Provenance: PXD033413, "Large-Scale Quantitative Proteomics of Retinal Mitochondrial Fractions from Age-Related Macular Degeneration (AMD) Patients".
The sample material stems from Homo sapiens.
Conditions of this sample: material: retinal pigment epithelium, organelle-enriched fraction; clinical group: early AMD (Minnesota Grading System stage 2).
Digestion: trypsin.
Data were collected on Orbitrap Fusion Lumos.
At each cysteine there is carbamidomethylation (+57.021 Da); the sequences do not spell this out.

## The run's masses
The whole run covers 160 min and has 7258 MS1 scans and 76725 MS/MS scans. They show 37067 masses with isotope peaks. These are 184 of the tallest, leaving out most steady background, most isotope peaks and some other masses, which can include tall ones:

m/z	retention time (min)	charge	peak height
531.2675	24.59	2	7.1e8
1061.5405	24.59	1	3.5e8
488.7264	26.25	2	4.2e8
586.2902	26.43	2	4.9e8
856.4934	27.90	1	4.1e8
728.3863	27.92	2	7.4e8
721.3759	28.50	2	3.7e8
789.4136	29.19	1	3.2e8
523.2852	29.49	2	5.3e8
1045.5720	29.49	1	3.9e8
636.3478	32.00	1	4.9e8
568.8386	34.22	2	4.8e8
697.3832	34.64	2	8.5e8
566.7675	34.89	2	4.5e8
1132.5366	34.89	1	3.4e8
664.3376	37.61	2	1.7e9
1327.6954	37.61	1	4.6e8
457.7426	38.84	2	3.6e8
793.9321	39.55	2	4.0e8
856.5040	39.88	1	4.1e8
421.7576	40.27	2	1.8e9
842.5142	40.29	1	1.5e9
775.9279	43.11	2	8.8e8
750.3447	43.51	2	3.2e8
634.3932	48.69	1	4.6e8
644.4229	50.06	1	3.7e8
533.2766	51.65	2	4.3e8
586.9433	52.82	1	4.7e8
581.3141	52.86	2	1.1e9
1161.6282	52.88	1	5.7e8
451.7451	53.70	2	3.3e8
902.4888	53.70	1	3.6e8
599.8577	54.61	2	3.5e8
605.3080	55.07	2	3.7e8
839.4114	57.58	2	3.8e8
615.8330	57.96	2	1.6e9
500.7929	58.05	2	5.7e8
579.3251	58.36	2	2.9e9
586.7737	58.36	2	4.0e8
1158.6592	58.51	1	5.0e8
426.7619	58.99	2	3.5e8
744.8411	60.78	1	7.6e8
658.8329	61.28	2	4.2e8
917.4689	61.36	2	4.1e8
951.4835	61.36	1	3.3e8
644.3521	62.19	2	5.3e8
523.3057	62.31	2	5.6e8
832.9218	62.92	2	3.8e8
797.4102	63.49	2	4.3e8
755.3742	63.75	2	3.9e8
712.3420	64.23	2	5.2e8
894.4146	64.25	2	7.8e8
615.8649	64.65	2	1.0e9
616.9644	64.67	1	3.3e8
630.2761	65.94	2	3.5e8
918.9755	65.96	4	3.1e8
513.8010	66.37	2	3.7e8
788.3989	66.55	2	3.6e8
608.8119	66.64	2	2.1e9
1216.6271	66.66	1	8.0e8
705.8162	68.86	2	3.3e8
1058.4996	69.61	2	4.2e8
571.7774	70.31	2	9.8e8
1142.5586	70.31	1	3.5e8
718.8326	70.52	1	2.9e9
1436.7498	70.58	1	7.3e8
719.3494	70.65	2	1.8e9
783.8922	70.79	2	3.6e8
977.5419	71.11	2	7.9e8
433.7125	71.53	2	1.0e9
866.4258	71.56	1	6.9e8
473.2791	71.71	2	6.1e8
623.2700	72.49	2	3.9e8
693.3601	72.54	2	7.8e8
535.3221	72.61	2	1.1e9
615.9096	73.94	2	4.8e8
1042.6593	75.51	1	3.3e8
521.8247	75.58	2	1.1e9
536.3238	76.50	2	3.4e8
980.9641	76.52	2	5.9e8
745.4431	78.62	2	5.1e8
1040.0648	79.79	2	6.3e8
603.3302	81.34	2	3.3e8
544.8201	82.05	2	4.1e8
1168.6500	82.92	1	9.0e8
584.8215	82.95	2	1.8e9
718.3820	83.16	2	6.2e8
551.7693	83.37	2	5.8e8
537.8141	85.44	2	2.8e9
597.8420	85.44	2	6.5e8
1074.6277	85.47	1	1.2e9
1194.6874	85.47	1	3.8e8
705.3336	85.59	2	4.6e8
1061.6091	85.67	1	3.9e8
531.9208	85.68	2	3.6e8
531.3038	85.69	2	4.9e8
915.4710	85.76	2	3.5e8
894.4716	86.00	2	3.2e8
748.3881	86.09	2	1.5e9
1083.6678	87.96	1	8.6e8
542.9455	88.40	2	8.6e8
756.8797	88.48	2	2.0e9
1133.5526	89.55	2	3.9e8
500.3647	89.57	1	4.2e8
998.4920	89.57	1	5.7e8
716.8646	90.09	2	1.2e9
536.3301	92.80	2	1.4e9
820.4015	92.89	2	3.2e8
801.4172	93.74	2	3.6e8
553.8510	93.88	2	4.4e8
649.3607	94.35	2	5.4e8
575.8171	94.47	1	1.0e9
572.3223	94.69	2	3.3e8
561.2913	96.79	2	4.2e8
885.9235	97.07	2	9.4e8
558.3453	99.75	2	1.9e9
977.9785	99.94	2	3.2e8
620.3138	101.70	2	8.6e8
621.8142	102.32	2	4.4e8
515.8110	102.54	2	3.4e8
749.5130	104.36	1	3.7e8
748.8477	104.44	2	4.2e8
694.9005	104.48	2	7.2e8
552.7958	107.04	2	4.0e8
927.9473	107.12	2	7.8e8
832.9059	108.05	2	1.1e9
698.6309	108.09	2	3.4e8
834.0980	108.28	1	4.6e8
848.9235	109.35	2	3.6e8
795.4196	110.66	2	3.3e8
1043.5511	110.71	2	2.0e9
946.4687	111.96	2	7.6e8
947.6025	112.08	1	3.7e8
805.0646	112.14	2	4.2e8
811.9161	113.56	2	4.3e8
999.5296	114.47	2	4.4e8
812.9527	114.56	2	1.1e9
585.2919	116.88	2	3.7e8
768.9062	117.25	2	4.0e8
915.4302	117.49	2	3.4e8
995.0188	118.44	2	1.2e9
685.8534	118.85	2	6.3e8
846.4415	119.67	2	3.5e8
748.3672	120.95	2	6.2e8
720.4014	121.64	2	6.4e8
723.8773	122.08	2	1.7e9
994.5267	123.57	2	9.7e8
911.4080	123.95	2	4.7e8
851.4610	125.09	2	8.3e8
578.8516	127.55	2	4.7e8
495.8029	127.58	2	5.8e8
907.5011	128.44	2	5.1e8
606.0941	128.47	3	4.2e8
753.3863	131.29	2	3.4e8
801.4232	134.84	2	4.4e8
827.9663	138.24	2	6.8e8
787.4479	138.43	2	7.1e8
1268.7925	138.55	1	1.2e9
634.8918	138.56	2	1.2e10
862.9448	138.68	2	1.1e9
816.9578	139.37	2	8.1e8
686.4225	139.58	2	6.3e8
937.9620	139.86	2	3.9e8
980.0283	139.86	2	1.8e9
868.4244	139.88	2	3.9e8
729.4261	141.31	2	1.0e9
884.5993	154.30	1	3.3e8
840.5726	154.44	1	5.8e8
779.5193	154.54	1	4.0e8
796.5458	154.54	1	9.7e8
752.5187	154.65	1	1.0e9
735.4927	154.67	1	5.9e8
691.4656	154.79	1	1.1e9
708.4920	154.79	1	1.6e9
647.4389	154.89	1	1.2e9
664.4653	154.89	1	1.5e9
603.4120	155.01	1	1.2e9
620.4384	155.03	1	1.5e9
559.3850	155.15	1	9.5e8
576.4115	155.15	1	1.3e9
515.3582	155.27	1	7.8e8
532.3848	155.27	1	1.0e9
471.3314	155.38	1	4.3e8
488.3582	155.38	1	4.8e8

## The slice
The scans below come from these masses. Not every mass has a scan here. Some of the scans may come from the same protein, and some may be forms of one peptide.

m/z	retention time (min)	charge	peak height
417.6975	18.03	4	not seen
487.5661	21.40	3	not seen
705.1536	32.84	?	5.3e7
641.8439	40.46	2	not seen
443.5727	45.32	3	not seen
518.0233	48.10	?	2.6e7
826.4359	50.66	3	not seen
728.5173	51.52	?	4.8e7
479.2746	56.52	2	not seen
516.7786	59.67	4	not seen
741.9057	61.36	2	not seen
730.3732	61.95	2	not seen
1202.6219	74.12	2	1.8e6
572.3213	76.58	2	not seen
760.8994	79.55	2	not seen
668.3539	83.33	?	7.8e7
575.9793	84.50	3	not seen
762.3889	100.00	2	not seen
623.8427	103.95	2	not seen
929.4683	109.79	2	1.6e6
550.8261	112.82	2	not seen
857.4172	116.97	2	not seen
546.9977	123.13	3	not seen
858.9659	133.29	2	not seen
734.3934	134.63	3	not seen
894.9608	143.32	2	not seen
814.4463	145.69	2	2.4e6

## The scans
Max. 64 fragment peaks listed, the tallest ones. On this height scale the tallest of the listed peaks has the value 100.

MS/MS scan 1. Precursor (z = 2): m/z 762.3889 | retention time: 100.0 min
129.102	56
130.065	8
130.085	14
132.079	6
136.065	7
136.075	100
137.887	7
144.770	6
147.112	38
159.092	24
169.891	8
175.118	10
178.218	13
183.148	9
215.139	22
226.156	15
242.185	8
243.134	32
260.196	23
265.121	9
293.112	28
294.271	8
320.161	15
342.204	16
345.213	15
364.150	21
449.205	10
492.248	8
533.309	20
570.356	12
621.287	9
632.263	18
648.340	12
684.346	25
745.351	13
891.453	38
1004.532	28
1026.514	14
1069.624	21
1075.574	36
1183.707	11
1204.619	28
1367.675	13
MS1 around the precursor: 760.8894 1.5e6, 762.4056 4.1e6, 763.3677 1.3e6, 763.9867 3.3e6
Best candidate: GVYEALKDDSWLK
Confidence: firm, 99%
Protein: Malate dehydrogenase, cytoplasmic (MDH1, P40925)
Assignments:
  147.112 y1+
  260.196 y2+
  533.309 y4+
  648.340 y5+
  891.453 y7+
  1004.532 y8+
  1075.574 y9+
  1204.619 y10+
  1367.675 y11+
  684.346 y11++
  320.161 b3+
  449.205 b4+
  130.085 y1-NH3+
  242.185 y2-H2O+
  745.351 y6-H2O+
  129.102 a2+
  293.112 YE internal
  364.150 YEA internal
  136.075 immonium Y
  159.092 immonium W

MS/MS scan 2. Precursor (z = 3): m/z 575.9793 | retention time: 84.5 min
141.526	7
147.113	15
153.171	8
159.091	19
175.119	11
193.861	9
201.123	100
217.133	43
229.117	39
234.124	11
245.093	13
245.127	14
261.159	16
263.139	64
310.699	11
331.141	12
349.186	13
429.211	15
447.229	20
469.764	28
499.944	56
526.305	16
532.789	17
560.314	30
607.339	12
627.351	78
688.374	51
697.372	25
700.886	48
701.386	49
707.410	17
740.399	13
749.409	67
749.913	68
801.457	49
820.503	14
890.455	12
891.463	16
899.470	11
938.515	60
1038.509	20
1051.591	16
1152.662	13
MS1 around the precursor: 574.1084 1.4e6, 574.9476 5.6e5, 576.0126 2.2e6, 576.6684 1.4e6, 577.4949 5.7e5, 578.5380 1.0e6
Best candidate: VEPFTTLHIQLQSGR
Confidence: firm, 99%
Protein: Neurobeachin-like protein 1 (NBEAL1, Q6ZS30)
Assignments:
  175.119 y1+
  447.229 y4+
  560.314 y5+
  688.374 y6+
  801.457 y7+
  938.515 y8+
  469.764 y8++
  1051.591 y9+
  526.305 y9++
  1152.662 y10+
  627.351 y11++
  700.886 y12++
  749.409 y13++
  499.944 y13+++
  229.117 b2+
  740.399 y13-H2O++
  201.123 a2+
  217.133 PF-CO internal
  245.127 PF internal
  701.386 y12++ 13C
  749.913 y13++ 13C

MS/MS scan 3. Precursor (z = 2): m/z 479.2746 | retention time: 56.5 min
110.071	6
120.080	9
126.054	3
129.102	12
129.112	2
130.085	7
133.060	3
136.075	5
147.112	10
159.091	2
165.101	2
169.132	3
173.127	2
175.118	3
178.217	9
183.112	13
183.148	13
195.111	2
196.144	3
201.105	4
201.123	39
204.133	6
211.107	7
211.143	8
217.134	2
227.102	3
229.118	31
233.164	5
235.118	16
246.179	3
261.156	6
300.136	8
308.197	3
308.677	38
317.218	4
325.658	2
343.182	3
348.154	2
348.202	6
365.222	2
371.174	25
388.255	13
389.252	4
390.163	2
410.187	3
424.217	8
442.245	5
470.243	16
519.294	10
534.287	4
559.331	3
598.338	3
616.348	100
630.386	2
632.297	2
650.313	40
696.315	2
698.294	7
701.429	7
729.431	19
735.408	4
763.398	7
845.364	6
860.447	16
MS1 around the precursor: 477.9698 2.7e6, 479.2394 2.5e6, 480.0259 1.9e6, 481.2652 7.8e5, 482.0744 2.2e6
Best candidate: EVIPMAAVK
Confidence: firm, 99%
Protein: Bcl-2-like protein 1 (BCL2L1, Q07817)
Assignments:
  147.112 y1+
  246.179 y2+
  317.218 y3+
  388.255 y4+
  519.294 y5+
  616.348 y6+
  308.677 y6++
  729.431 y7+
  365.222 y7++
  229.118 b2+
  129.102 y1-H2O+
  130.085 y1-NH3+
  211.107 b2-H2O+
  201.123 a2+
  183.148 IP-CO internal
  211.143 IP internal
  300.136 PMA internal
  371.174 PMAA internal
  470.243 PMAAV internal

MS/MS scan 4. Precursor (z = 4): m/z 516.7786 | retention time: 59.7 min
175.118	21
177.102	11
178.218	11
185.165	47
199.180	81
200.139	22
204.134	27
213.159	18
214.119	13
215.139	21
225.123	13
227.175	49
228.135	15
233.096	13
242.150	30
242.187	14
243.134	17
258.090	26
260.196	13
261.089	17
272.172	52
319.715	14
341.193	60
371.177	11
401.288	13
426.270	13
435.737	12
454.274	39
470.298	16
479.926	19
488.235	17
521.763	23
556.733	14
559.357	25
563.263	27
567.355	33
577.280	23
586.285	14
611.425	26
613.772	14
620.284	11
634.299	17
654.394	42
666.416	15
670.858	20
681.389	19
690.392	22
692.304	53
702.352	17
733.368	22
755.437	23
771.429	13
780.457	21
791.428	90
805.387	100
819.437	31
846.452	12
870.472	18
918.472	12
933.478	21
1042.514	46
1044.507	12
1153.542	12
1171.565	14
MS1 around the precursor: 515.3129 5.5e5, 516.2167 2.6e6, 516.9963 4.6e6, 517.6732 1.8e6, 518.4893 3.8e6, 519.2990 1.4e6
Best candidate: VLKEPVNLEGDDTSLIHGK
Confidence: firm, 99%
Protein: Sodium-dependent neutral amino acid transporter B(0)AT2 (SLC6A15, Q9H2J7)
Assignments:
  204.134 y2+
  341.193 y3+
  454.274 y4+
  654.394 y6+
  755.437 y7+
  870.472 y8+
  435.737 y8++
  1042.514 y10+
  521.763 y10++
  1171.565 y11+
  586.285 y11++
  213.159 b2+
  470.298 b4+
  567.355 b5+
  666.416 b6+
  780.457 b7+
  1153.542 y11-H2O+
  577.280 y11-H2O++
  185.165 a2+
Likely co-fragmented peptide: LLIEMEQR (2+), giving y1+ 175.118, b2+ 227.175, y4+ 563.263, y5+ 692.304, y6+ 805.387, y7+ 918.472

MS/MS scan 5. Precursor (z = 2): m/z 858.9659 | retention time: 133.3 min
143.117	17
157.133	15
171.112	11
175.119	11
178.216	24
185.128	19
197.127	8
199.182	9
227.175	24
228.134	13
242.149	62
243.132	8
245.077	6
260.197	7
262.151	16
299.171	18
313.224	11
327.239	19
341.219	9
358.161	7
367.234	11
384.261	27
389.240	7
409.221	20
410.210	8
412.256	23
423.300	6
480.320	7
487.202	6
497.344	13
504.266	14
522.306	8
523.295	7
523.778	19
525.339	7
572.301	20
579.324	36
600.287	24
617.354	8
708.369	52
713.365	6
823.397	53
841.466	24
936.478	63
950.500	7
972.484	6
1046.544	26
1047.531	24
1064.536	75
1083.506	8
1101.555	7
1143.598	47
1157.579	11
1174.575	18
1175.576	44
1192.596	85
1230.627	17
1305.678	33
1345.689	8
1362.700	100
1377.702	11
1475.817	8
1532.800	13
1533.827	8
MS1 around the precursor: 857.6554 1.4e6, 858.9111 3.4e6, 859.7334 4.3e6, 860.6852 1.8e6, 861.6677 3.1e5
Best candidate: LAGLGLQQLDEGLFSR
Confidence: firm, 99%
Protein: Vasorin (VASN, Q6EMK4)
Assignments:
  175.119 y1+
  262.151 y2+
  409.221 y3+
  522.306 y4+
  579.324 y5+
  708.369 y6+
  823.397 y7+
  936.478 y8+
  1064.536 y9+
  1192.596 y10+
  1305.678 y11+
  1362.700 y12+
  1532.800 y14+
  185.128 b2+
  242.149 b3+
  412.256 b5+
  525.339 b6+
  1174.575 y10-H2O+
  1175.576 y10-NH3+
  157.133 a2+
  384.261 a5+
  497.344 a6+
  143.117 GL-CO internal
  171.112 GL internal
  228.134 GLG internal
  245.077 DE internal
  299.171 GLQ internal
  341.219 GLGL internal
  358.161 LDE internal

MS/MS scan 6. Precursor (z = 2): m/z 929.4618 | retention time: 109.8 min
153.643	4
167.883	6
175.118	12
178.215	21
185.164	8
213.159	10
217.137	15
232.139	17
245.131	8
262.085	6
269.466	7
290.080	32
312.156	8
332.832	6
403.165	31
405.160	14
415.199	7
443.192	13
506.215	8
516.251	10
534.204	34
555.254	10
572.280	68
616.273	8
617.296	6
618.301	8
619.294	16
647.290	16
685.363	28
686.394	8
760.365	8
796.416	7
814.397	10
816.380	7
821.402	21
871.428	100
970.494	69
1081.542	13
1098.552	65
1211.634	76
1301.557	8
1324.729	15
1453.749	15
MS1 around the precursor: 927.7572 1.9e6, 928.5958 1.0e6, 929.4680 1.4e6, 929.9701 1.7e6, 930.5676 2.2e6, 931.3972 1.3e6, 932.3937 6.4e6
Best candidate: MLCEILQVGELPNEGR
Confidence: firm, 99%
Protein: Engulfment and cell motility protein 2 (ELMO2, Q96JJ3)
Assignments:
  175.118 y1+
  232.139 y2+
  572.280 y5+
  685.363 y6+
  814.397 y7+
  871.428 y8+
  970.494 y9+
  1098.552 y10+
  1211.634 y11+
  1324.729 y12+
  1453.749 y13+
  245.131 b2+
  405.160 b3+
  534.204 b4+
  647.290 b5+
  760.365 b6+
  555.254 y5-NH3+
  1081.542 y10-NH3+
  217.137 a2+
  619.294 a5+
  262.085 CE-CO internal
  290.080 CE internal
  403.165 LCE internal
  516.251 LCEI internal

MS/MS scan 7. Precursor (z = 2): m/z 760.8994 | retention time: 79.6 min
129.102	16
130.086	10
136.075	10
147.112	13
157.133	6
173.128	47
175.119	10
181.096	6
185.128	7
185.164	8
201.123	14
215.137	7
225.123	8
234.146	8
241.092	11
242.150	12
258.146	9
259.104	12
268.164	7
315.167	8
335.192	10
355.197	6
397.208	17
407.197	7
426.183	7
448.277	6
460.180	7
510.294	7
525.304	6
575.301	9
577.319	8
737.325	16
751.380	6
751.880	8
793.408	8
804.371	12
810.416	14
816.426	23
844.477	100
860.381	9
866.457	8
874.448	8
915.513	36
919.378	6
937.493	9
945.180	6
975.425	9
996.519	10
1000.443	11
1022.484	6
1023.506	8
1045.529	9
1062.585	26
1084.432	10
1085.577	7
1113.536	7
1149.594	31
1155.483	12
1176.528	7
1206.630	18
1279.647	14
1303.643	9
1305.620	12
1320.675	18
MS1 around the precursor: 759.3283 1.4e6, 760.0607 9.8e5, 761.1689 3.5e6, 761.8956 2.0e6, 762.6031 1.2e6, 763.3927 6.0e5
Best candidate: SINGSFAPGLEITSK
Confidence: firm, 99%
Protein: Neurobeachin-like protein 1 (NBEAL1, Q6ZS30)
Assignments:
  147.112 y1+
  234.146 y2+
  335.192 y3+
  448.277 y4+
  577.319 y5+
  844.477 y8+
  915.513 y9+
  1062.585 y10+
  1206.630 y12+
  1320.675 y13+
  201.123 b2+
  315.167 b3+
  129.102 y1-H2O+
  130.086 y1-NH3+
  1303.643 y13-NH3+
  173.128 a2+
  215.137 IT internal
  241.092 NGS-H2O internal
  259.104 NGS internal
  268.164 PGL internal
  397.208 PGLE internal
  510.294 PGLEI internal

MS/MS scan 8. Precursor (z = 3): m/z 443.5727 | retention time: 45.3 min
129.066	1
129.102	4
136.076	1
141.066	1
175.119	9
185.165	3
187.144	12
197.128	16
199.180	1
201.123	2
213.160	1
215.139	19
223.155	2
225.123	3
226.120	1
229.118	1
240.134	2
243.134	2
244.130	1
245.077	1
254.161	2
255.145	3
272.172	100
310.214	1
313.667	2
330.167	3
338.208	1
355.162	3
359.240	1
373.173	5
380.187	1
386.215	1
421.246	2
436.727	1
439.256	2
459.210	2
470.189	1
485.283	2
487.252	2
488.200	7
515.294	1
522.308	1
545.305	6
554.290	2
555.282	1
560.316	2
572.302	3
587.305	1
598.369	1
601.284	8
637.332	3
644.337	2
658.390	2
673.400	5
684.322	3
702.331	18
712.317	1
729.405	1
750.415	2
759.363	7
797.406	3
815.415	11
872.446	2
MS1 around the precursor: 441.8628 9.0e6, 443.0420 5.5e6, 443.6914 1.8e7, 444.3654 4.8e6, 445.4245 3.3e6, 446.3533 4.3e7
Best candidate: ELLTLDEKDPR
Confidence: firm, 99%
Protein: Small ribosomal subunit protein uS4 (RPS9, P46781)
Assignments:
  175.119 y1+
  272.172 y2+
  515.294 y4+
  644.337 y5+
  759.363 y6+
  380.187 y6++
  872.446 y7+
  436.727 y7++
  487.252 y8++
  243.134 b2+
  254.161 y2-H2O+
  255.145 y2-NH3+
  313.667 y5-H2O++
  225.123 b2-H2O+
  338.208 b3-H2O+
  439.256 b4-H2O+
  215.139 a2+
  201.123 LD-CO internal
  229.118 LD internal
  244.130 KD internal
  245.077 DE internal
  330.167 TLD internal
  355.162 DEK-H2O internal
  373.173 DEK internal
  459.210 TLDE internal
  488.200 DEKD internal
Likely co-fragmented peptide: KLENSPLGEALR (3+), giving y3+ 359.240, y5+ 545.305, b5+ 572.302, y6+ 658.390

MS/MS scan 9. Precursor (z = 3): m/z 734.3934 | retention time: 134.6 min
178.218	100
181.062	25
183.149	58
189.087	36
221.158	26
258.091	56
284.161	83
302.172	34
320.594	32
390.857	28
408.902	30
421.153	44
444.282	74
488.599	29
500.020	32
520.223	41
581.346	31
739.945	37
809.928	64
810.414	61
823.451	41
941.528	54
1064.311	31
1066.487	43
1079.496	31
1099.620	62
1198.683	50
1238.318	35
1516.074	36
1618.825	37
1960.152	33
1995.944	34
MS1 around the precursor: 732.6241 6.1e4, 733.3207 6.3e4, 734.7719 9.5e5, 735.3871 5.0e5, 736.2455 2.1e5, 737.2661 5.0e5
Best candidate: TSLAPLPCYVYLIEHPSLK
Confidence: good, 90%
Protein: Aspartoacylase (ASPA, P45381)
Assignments:
  444.282 y4+
  581.346 y5+
  823.451 y7+
  1099.620 y9+
  1198.683 y10+
  1618.825 y13+
  809.928 y13++
  189.087 b2+
  302.172 b3+
  284.161 b3-H2O+
  421.153 PCY internal
  520.223 PCYV internal

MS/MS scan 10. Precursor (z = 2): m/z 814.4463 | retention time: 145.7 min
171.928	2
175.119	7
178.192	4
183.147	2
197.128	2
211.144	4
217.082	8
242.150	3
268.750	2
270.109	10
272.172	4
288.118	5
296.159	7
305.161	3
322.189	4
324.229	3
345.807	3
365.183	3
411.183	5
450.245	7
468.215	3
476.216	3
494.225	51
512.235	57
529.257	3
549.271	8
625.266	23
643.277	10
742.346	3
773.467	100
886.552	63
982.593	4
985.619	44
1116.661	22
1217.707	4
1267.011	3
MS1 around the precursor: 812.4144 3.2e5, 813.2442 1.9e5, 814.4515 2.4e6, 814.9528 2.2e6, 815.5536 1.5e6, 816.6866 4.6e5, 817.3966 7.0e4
Best candidate: [-17.0265]-QLADTMVLPIIQFR
Confidence: firm, 99%
Protein: DCC-interacting protein 13-beta (APPL2, Q8NEU8)
Assignments:
  175.119 y1+
  322.189 y2+
  450.245 y3+
  773.467 y6+
  886.552 y7+
  985.619 y8+
  1116.661 y9+
  1217.707 y10+
  296.159 b3+
  411.183 b4+
  512.235 b5+
  643.277 b6+
  742.346 b7+
  305.161 y2-NH3+
  494.225 b5-H2O+
  625.266 b6-H2O+
  197.128 a2+
  183.147 LP-CO internal
  211.144 LP internal
  217.082 DT internal
  242.150 IQ internal
  270.109 ADT-H2O internal
  288.118 ADT internal
  324.229 LPI internal

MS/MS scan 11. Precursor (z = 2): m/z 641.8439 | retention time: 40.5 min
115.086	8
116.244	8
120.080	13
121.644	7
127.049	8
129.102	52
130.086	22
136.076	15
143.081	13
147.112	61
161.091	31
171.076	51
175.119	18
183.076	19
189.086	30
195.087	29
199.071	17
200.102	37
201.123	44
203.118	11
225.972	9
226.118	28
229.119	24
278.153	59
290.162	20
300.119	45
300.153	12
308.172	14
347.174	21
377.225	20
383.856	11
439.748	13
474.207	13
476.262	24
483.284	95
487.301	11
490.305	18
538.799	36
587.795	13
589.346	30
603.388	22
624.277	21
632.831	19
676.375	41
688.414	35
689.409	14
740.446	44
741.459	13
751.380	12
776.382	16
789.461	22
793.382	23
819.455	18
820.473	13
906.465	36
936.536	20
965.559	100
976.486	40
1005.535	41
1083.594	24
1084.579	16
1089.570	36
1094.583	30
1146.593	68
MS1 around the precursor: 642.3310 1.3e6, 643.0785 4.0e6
Best candidate: TSEPQHLLVMK
Confidence: firm, 99%
Protein: Sodium/potassium-transporting ATPase subunit alpha-1 (ATP1A1, P05023)
Assignments:
  147.112 y1+
  278.153 y2+
  377.225 y3+
  490.305 y4+
  603.388 y5+
  740.446 y6+
  965.559 y8+
  483.284 y8++
  189.086 b2+
  793.382 b7+
  906.465 b8+
  1005.535 b9+
  129.102 y1-H2O+
  130.086 y1-NH3+
  538.799 y9-H2O++
  171.076 b2-H2O+
  300.119 b3-H2O+
  161.091 a2+
  226.118 PQ internal
  476.262 PQHL internal
  589.346 PQHLL internal
  688.414 PQHLLV internal

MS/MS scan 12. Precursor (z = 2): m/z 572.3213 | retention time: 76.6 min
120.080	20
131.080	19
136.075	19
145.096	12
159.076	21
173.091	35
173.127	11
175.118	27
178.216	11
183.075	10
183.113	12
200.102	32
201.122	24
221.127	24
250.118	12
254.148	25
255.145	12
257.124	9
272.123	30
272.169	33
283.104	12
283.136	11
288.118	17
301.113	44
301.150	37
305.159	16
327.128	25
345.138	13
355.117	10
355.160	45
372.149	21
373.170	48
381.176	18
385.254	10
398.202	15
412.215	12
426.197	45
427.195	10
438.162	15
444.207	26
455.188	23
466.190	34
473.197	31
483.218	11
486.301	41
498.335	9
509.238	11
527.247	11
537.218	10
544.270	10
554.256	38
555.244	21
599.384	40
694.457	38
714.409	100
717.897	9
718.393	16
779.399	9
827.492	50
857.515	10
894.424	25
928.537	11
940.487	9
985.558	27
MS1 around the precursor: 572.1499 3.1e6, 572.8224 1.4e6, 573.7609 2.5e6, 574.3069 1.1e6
Best candidate: GTGTLDLTLPR
Confidence: firm, 99%
Protein: Rho guanine nucleotide exchange factor 37 (ARHGEF37, A1IGU5)
Assignments:
  175.118 y1+
  272.169 y2+
  385.254 y3+
  486.301 y4+
  599.384 y5+
  714.409 y6+
  827.492 y7+
  928.537 y8+
  985.558 y9+
  159.076 b2+
  255.145 y2-NH3+
  412.215 b5-H2O+
  527.247 b6-H2O+
  131.080 a2+

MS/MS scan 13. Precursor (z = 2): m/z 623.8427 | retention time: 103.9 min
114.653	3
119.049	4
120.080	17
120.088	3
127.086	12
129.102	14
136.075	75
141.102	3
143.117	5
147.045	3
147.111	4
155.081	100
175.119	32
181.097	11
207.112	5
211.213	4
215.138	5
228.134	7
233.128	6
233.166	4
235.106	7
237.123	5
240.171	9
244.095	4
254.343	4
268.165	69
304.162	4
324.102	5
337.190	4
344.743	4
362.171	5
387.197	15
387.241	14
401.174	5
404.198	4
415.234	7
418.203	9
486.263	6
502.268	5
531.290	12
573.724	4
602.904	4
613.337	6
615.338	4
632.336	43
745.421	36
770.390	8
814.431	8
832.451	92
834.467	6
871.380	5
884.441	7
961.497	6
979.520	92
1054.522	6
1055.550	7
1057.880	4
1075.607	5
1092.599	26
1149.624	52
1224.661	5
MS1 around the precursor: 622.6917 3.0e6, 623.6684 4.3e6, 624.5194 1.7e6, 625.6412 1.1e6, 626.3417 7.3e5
Best candidate: PGLFSLTLNER
Confidence: firm, 99%
Protein: Acid ceramidase (ASAH1, Q13510)
Assignments:
  175.119 y1+
  304.162 y2+
  418.203 y3+
  531.290 y4+
  632.336 y5+
  745.421 y6+
  832.451 y7+
  979.520 y8+
  1092.599 y9+
  1149.624 y10+
  155.081 b2+
  268.165 b3+
  415.234 b4+
  502.268 b5+
  401.174 y3-NH3+
  1055.550 b10-NH3+
  127.086 a2+
  240.171 a3+
  387.241 a4+
  207.112 FS-CO internal
  215.138 LT internal
  228.134 LN internal
  235.106 FS internal
  244.095 NE internal
  120.080 immonium F

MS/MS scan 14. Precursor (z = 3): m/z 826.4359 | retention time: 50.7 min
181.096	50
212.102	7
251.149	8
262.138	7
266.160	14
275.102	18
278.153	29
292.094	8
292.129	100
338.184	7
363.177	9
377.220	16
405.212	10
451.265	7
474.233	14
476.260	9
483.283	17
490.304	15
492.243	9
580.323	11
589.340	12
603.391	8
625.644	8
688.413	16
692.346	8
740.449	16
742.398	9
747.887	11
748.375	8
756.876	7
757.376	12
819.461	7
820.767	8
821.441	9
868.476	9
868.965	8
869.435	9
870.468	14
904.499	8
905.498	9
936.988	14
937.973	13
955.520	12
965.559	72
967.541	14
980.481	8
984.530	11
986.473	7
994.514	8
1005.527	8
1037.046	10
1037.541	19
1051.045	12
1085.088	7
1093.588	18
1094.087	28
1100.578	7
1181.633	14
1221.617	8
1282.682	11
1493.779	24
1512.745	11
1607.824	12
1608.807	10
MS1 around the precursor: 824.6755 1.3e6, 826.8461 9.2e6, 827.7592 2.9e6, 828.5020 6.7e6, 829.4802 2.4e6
Against scan 11, this peptide measures about 1194.61 Da heavier. Recurring here: scan 11's y2+, y3+, y4+, y5+, y6+, y8+ and y8++.
Best candidate: YQLSIHKNPNTSEPQHLLVMK
Confidence: firm, 99%
Protein: Sodium/potassium-transporting ATPase subunit alpha-1 (ATP1A1, P05023)
Assignments:
  278.153 y2+
  377.220 y3+
  490.304 y4+
  603.391 y5+
  740.449 y6+
  965.559 y8+
  483.283 y8++
  1181.633 y10+
  1282.682 y11+
  1493.779 y13+
  1607.824 y14+
  936.988 y16++
  1037.046 y18++
  1093.588 y19++
  292.129 b2+
  405.212 b3+
  492.243 b4+
  742.398 b6+
  984.530 b8+
  692.346 b12++
  1512.745 b13+
  756.876 b13++
  869.435 b15++
  937.973 b16++
  994.514 b17++
  1051.045 b18++
  1100.578 b19++
  1085.088 y19-NH3++
  275.102 b2-NH3+
  474.233 b4-H2O+
  820.767 precursor-NH3+++
  212.102 NP internal
  251.149 IH internal
  266.160 HK internal
  338.184 SIH internal
  363.177 PQH internal
  451.265 LSIH internal
  476.260 PQHL internal
  688.413 PQHLLV internal
  757.376 b13++ 13C
  1037.541 y18++ 13C
  1094.087 y19++ 13C

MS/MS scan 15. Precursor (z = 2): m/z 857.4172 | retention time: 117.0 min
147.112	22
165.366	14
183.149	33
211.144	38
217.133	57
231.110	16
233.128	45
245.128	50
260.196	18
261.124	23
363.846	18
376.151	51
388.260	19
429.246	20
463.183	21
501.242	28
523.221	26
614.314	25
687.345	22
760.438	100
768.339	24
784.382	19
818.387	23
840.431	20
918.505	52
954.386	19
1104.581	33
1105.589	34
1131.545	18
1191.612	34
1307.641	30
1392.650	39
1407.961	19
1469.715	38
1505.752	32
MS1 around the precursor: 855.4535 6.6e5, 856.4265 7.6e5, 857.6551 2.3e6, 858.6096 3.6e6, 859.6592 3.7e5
Best candidate: FPYDSWGTPFQQLK
Confidence: firm, 99%
Protein: Dual specificity mitogen-activated protein kinase kinase 6 (MAP2K6, P52564)
Assignments:
  147.112 y1+
  260.196 y2+
  388.260 y3+
  760.438 y6+
  918.505 y8+
  1104.581 y9+
  1191.612 y10+
  1469.715 y12+
  245.128 b2+
  523.221 b4+
  954.386 b8+
  217.133 a2+
  233.128 PY-CO internal
  261.124 PY internal
  376.151 PYD internal
  463.183 PYDS internal
  501.242 PFQQ internal
  1105.589 y9+ 13C

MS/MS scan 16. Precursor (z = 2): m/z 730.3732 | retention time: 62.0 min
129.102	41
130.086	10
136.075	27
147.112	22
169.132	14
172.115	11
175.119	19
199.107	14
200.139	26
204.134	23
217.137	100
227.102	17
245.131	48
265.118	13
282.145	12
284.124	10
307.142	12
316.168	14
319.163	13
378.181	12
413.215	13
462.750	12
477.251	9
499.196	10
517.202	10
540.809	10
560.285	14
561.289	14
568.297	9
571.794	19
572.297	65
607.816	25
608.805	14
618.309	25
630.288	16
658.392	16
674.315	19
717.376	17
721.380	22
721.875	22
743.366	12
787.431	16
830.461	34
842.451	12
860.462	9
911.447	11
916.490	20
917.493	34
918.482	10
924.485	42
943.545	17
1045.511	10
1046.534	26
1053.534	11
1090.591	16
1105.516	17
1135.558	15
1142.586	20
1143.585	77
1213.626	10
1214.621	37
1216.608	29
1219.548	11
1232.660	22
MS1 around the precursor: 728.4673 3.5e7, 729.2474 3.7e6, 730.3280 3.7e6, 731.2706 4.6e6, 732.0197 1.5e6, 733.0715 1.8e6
Best candidate: EYSHILVGLEDGK
Confidence: firm, 99%
Protein: Neurobeachin-like protein 1 (NBEAL1, Q6ZS30)
Assignments:
  147.112 y1+
  204.134 y2+
  319.163 y3+
  561.289 y5+
  618.309 y6+
  717.376 y7+
  830.461 y8+
  943.545 y9+
  540.809 y10++
  517.202 b4+
  630.288 b5+
  743.366 b6+
  842.451 b7+
  129.102 y1-H2O+
  130.086 y1-NH3+
  499.196 b4-H2O+
  265.118 a2+
  136.075 immonium Y

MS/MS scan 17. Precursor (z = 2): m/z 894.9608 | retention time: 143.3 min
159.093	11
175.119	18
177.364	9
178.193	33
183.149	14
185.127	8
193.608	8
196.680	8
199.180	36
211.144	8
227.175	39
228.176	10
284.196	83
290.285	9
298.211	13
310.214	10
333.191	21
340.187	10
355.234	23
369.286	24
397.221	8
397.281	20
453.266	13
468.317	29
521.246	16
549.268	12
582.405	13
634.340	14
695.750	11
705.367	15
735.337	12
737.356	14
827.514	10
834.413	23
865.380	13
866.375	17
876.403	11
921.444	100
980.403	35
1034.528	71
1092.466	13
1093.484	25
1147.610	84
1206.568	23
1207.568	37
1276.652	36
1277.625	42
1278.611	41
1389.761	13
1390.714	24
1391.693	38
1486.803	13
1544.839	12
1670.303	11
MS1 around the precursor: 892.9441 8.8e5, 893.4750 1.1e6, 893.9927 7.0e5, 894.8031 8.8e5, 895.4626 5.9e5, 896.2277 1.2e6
Best candidate: GTSGPLELLSEALCSVR
Confidence: firm, 99%
Protein: Phospholipid-transporting ATPase ABCA7 (ABCA7, Q8IZY2)
Assignments:
  175.119 y1+
  521.246 y4+
  634.340 y5+
  705.367 y6+
  834.413 y7+
  921.444 y8+
  1034.528 y9+
  1147.610 y10+
  1276.652 y11+
  1486.803 y13+
  340.187 PLE internal

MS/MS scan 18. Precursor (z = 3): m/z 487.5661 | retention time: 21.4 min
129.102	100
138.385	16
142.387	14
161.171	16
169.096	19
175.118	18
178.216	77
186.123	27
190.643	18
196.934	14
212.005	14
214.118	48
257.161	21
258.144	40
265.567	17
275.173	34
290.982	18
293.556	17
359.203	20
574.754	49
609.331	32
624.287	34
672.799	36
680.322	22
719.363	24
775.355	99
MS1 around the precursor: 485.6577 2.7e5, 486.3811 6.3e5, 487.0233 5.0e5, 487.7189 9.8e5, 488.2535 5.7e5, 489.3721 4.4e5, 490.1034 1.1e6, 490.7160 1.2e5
Best candidate: VNVDEKEEQDQK
Confidence: good, 90%
Protein: Neurobeachin-like protein 1 (NBEAL1, Q6ZS30)
Assignments:
  275.173 y2+
  574.754 y9++
  624.287 y10++
  214.118 b2+
  129.102 y1-H2O+
  257.161 y2-H2O+
  258.144 y2-NH3+
  672.799 y11-NH3++
  186.123 a2+

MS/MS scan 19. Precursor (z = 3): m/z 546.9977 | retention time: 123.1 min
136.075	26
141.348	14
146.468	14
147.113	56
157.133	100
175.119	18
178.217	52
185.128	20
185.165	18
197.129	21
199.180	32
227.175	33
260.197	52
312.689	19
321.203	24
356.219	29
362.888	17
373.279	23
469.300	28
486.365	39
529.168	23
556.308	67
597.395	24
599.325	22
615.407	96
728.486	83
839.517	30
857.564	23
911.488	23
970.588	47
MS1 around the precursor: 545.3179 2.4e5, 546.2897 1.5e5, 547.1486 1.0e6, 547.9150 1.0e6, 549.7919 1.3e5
Best candidate: ALKDQINQLELLLK
Confidence: firm, 99%
Protein: Golgin subfamily A member 4 (GOLGA4, Q13439)
Assignments:
  147.113 y1+
  260.197 y2+
  373.279 y3+
  486.365 y4+
  615.407 y5+
  728.486 y6+
  970.588 y8+
  185.128 b2+
  556.308 b5+
  911.488 b8+
  597.395 y5-H2O+
  839.517 y7-NH3+
  157.133 a2+
  199.180 LL-CO internal
  227.175 LL internal
  356.219 LEL internal
  469.300 LELL internal

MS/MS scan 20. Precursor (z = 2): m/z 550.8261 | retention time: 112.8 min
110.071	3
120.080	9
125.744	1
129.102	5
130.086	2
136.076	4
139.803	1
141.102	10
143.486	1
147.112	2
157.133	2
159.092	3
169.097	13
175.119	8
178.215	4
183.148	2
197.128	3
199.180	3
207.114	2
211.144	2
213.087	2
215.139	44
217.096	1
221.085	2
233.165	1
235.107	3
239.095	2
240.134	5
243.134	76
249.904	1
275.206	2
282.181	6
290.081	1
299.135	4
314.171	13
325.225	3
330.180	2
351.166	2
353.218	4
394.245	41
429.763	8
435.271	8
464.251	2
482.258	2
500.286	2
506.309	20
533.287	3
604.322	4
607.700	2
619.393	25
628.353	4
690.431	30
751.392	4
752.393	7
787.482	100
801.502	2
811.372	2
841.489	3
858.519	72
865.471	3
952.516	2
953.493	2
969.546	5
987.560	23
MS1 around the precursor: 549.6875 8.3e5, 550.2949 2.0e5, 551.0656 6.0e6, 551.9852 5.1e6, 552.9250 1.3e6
Best candidate: IEAPALAFLR
Confidence: firm, 99%
Protein: Volume-regulated anion channel subunit LRRC8A (LRRC8A, Q8IWT6)
Assignments:
  175.119 y1+
  435.271 y3+
  506.309 y4+
  619.393 y5+
  690.431 y6+
  787.482 y7+
  394.245 y7++
  858.519 y8+
  429.763 y8++
  987.560 y9+
  243.134 b2+
  314.171 b3+
  482.258 b5+
  841.489 y8-NH3+
  969.546 y9-H2O+
  464.251 b5-H2O+
  215.139 a2+
  141.102 AP-CO internal
  169.097 AP internal
  240.134 APA internal
  282.181 PAL internal
  353.218 APAL internal
  500.286 PALAF internal
  120.080 immonium F

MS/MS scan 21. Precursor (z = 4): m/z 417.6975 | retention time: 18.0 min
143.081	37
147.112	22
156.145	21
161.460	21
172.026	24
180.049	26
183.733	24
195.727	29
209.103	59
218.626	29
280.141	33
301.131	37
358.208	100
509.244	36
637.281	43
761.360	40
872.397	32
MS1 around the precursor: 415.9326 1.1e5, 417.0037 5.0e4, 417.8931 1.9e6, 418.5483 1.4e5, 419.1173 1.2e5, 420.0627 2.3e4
Best candidate: AAAHHYGAQCDKPNK
Confidence: good, 90%
Protein: NADH dehydrogenase [ubiquinone] 1 alpha subcomplex subunit 8 (NDUFA8, P51970)
Assignments:
  147.112 y1+
  358.208 y3+
  761.360 y6+
  509.244 y9++
  143.081 b2+
  872.397 y7-NH3+
  209.103 AH internal
  280.141 AAH internal
  301.131 HY internal

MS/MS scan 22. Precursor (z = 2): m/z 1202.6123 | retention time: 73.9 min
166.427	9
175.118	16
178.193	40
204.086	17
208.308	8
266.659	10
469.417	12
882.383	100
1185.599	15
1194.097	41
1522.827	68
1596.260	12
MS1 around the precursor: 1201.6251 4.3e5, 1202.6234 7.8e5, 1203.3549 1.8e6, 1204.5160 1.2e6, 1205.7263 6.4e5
Best candidate: RQPCAGPDTPIPPASHFSLSLR
Confidence: tentative, 60%
Protein: Inositol polyphosphate 5-phosphatase K (INPP5K, Q9BT40), if the peptide is right
Assignments:
  175.118 y1+
  1522.827 y14+
  882.383 b8+
  1194.097 precursor-NH3++

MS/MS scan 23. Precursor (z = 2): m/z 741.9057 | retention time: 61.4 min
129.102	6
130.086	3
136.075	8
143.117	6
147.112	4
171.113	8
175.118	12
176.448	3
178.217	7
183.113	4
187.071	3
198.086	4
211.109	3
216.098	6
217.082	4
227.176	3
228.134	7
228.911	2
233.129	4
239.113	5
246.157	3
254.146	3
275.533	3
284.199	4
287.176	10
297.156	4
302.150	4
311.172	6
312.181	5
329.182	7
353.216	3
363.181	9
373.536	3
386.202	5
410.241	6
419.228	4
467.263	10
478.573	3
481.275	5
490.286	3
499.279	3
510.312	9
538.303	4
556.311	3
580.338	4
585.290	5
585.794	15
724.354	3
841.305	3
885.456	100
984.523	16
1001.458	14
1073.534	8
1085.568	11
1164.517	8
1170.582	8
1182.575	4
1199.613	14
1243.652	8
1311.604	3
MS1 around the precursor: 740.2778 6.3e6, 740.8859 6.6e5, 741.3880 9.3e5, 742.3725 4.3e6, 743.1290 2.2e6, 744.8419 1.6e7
Best candidate: AVINTVPYDVVHR
Confidence: firm, 99%
Protein: Trimethyllysine dioxygenase, mitochondrial (TMLHE, Q9NVH6)
Assignments:
  175.118 y1+
  312.181 y2+
  510.312 y4+
  885.456 y7+
  984.523 y8+
  1085.568 y9+
  1199.613 y10+
  171.113 b2+
  284.199 b3+
  499.279 b5+
  1182.575 y10-NH3+
  481.275 b5-H2O+
  580.338 b6-H2O+
  143.117 a2+
  198.086 NT-H2O internal
  216.098 NT internal
  228.134 IN internal
  311.172 INT-H2O internal
  329.182 INT internal
  136.075 immonium Y

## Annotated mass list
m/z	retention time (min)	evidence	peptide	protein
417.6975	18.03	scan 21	AAAHHYGAQCDKPNK	NDUFA8
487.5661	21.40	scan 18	VNVDEKEEQDQK	NBEAL1
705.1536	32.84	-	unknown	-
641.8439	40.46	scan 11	TSEPQHLLVMK	ATP1A1
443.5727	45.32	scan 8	ELLTLDEKDPR	RPS9
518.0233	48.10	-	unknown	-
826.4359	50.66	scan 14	YQLSIHKNPNTSEPQHLLVMK	ATP1A1
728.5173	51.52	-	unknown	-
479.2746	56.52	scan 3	EVIPMAAVK	BCL2L1
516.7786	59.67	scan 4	VLKEPVNLEGDDTSLIHGK	SLC6A15
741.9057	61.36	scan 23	AVINTVPYDVVHR	TMLHE
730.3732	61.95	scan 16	EYSHILVGLEDGK	NBEAL1
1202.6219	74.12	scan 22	RQPCAGPDTPIPPASHFSLSLR (uncertain)	INPP5K, if the peptide is right
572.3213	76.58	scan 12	GTGTLDLTLPR	ARHGEF37
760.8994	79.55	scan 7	SINGSFAPGLEITSK	NBEAL1
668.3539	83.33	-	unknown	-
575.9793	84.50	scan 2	VEPFTTLHIQLQSGR	NBEAL1
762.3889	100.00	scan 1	GVYEALKDDSWLK	MDH1
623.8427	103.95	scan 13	PGLFSLTLNER	ASAH1
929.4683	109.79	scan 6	MLCEILQVGELPNEGR	ELMO2
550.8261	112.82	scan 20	IEAPALAFLR	LRRC8A
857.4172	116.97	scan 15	FPYDSWGTPFQQLK	MAP2K6
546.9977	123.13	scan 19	ALKDQINQLELLLK	GOLGA4
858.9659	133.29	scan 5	LAGLGLQQLDEGLFSR	VASN
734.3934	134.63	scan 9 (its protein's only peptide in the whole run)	TSLAPLPCYVYLIEHPSLK	ASPA (rests on one peptide)
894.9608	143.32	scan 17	GTSGPLELLSEALCSVR	ABCA7
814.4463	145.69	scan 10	[-17.0265]-QLADTMVLPIIQFR	APPL2

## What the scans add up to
- Scans 2, 7, 16 and 18: 4 peptides of Neurobeachin-like protein 1 (NBEAL1, Q6ZS30). These scans cover residues 1874-1885, 2112-2126, 2388-2402 and 2638-2650 of its 2694 residues.
- Scans 11 and 14: 2 peptides of Sodium/potassium-transporting ATPase subunit alpha-1 (ATP1A1, P05023). These scans cover residues 488-508 of its 1023 residues.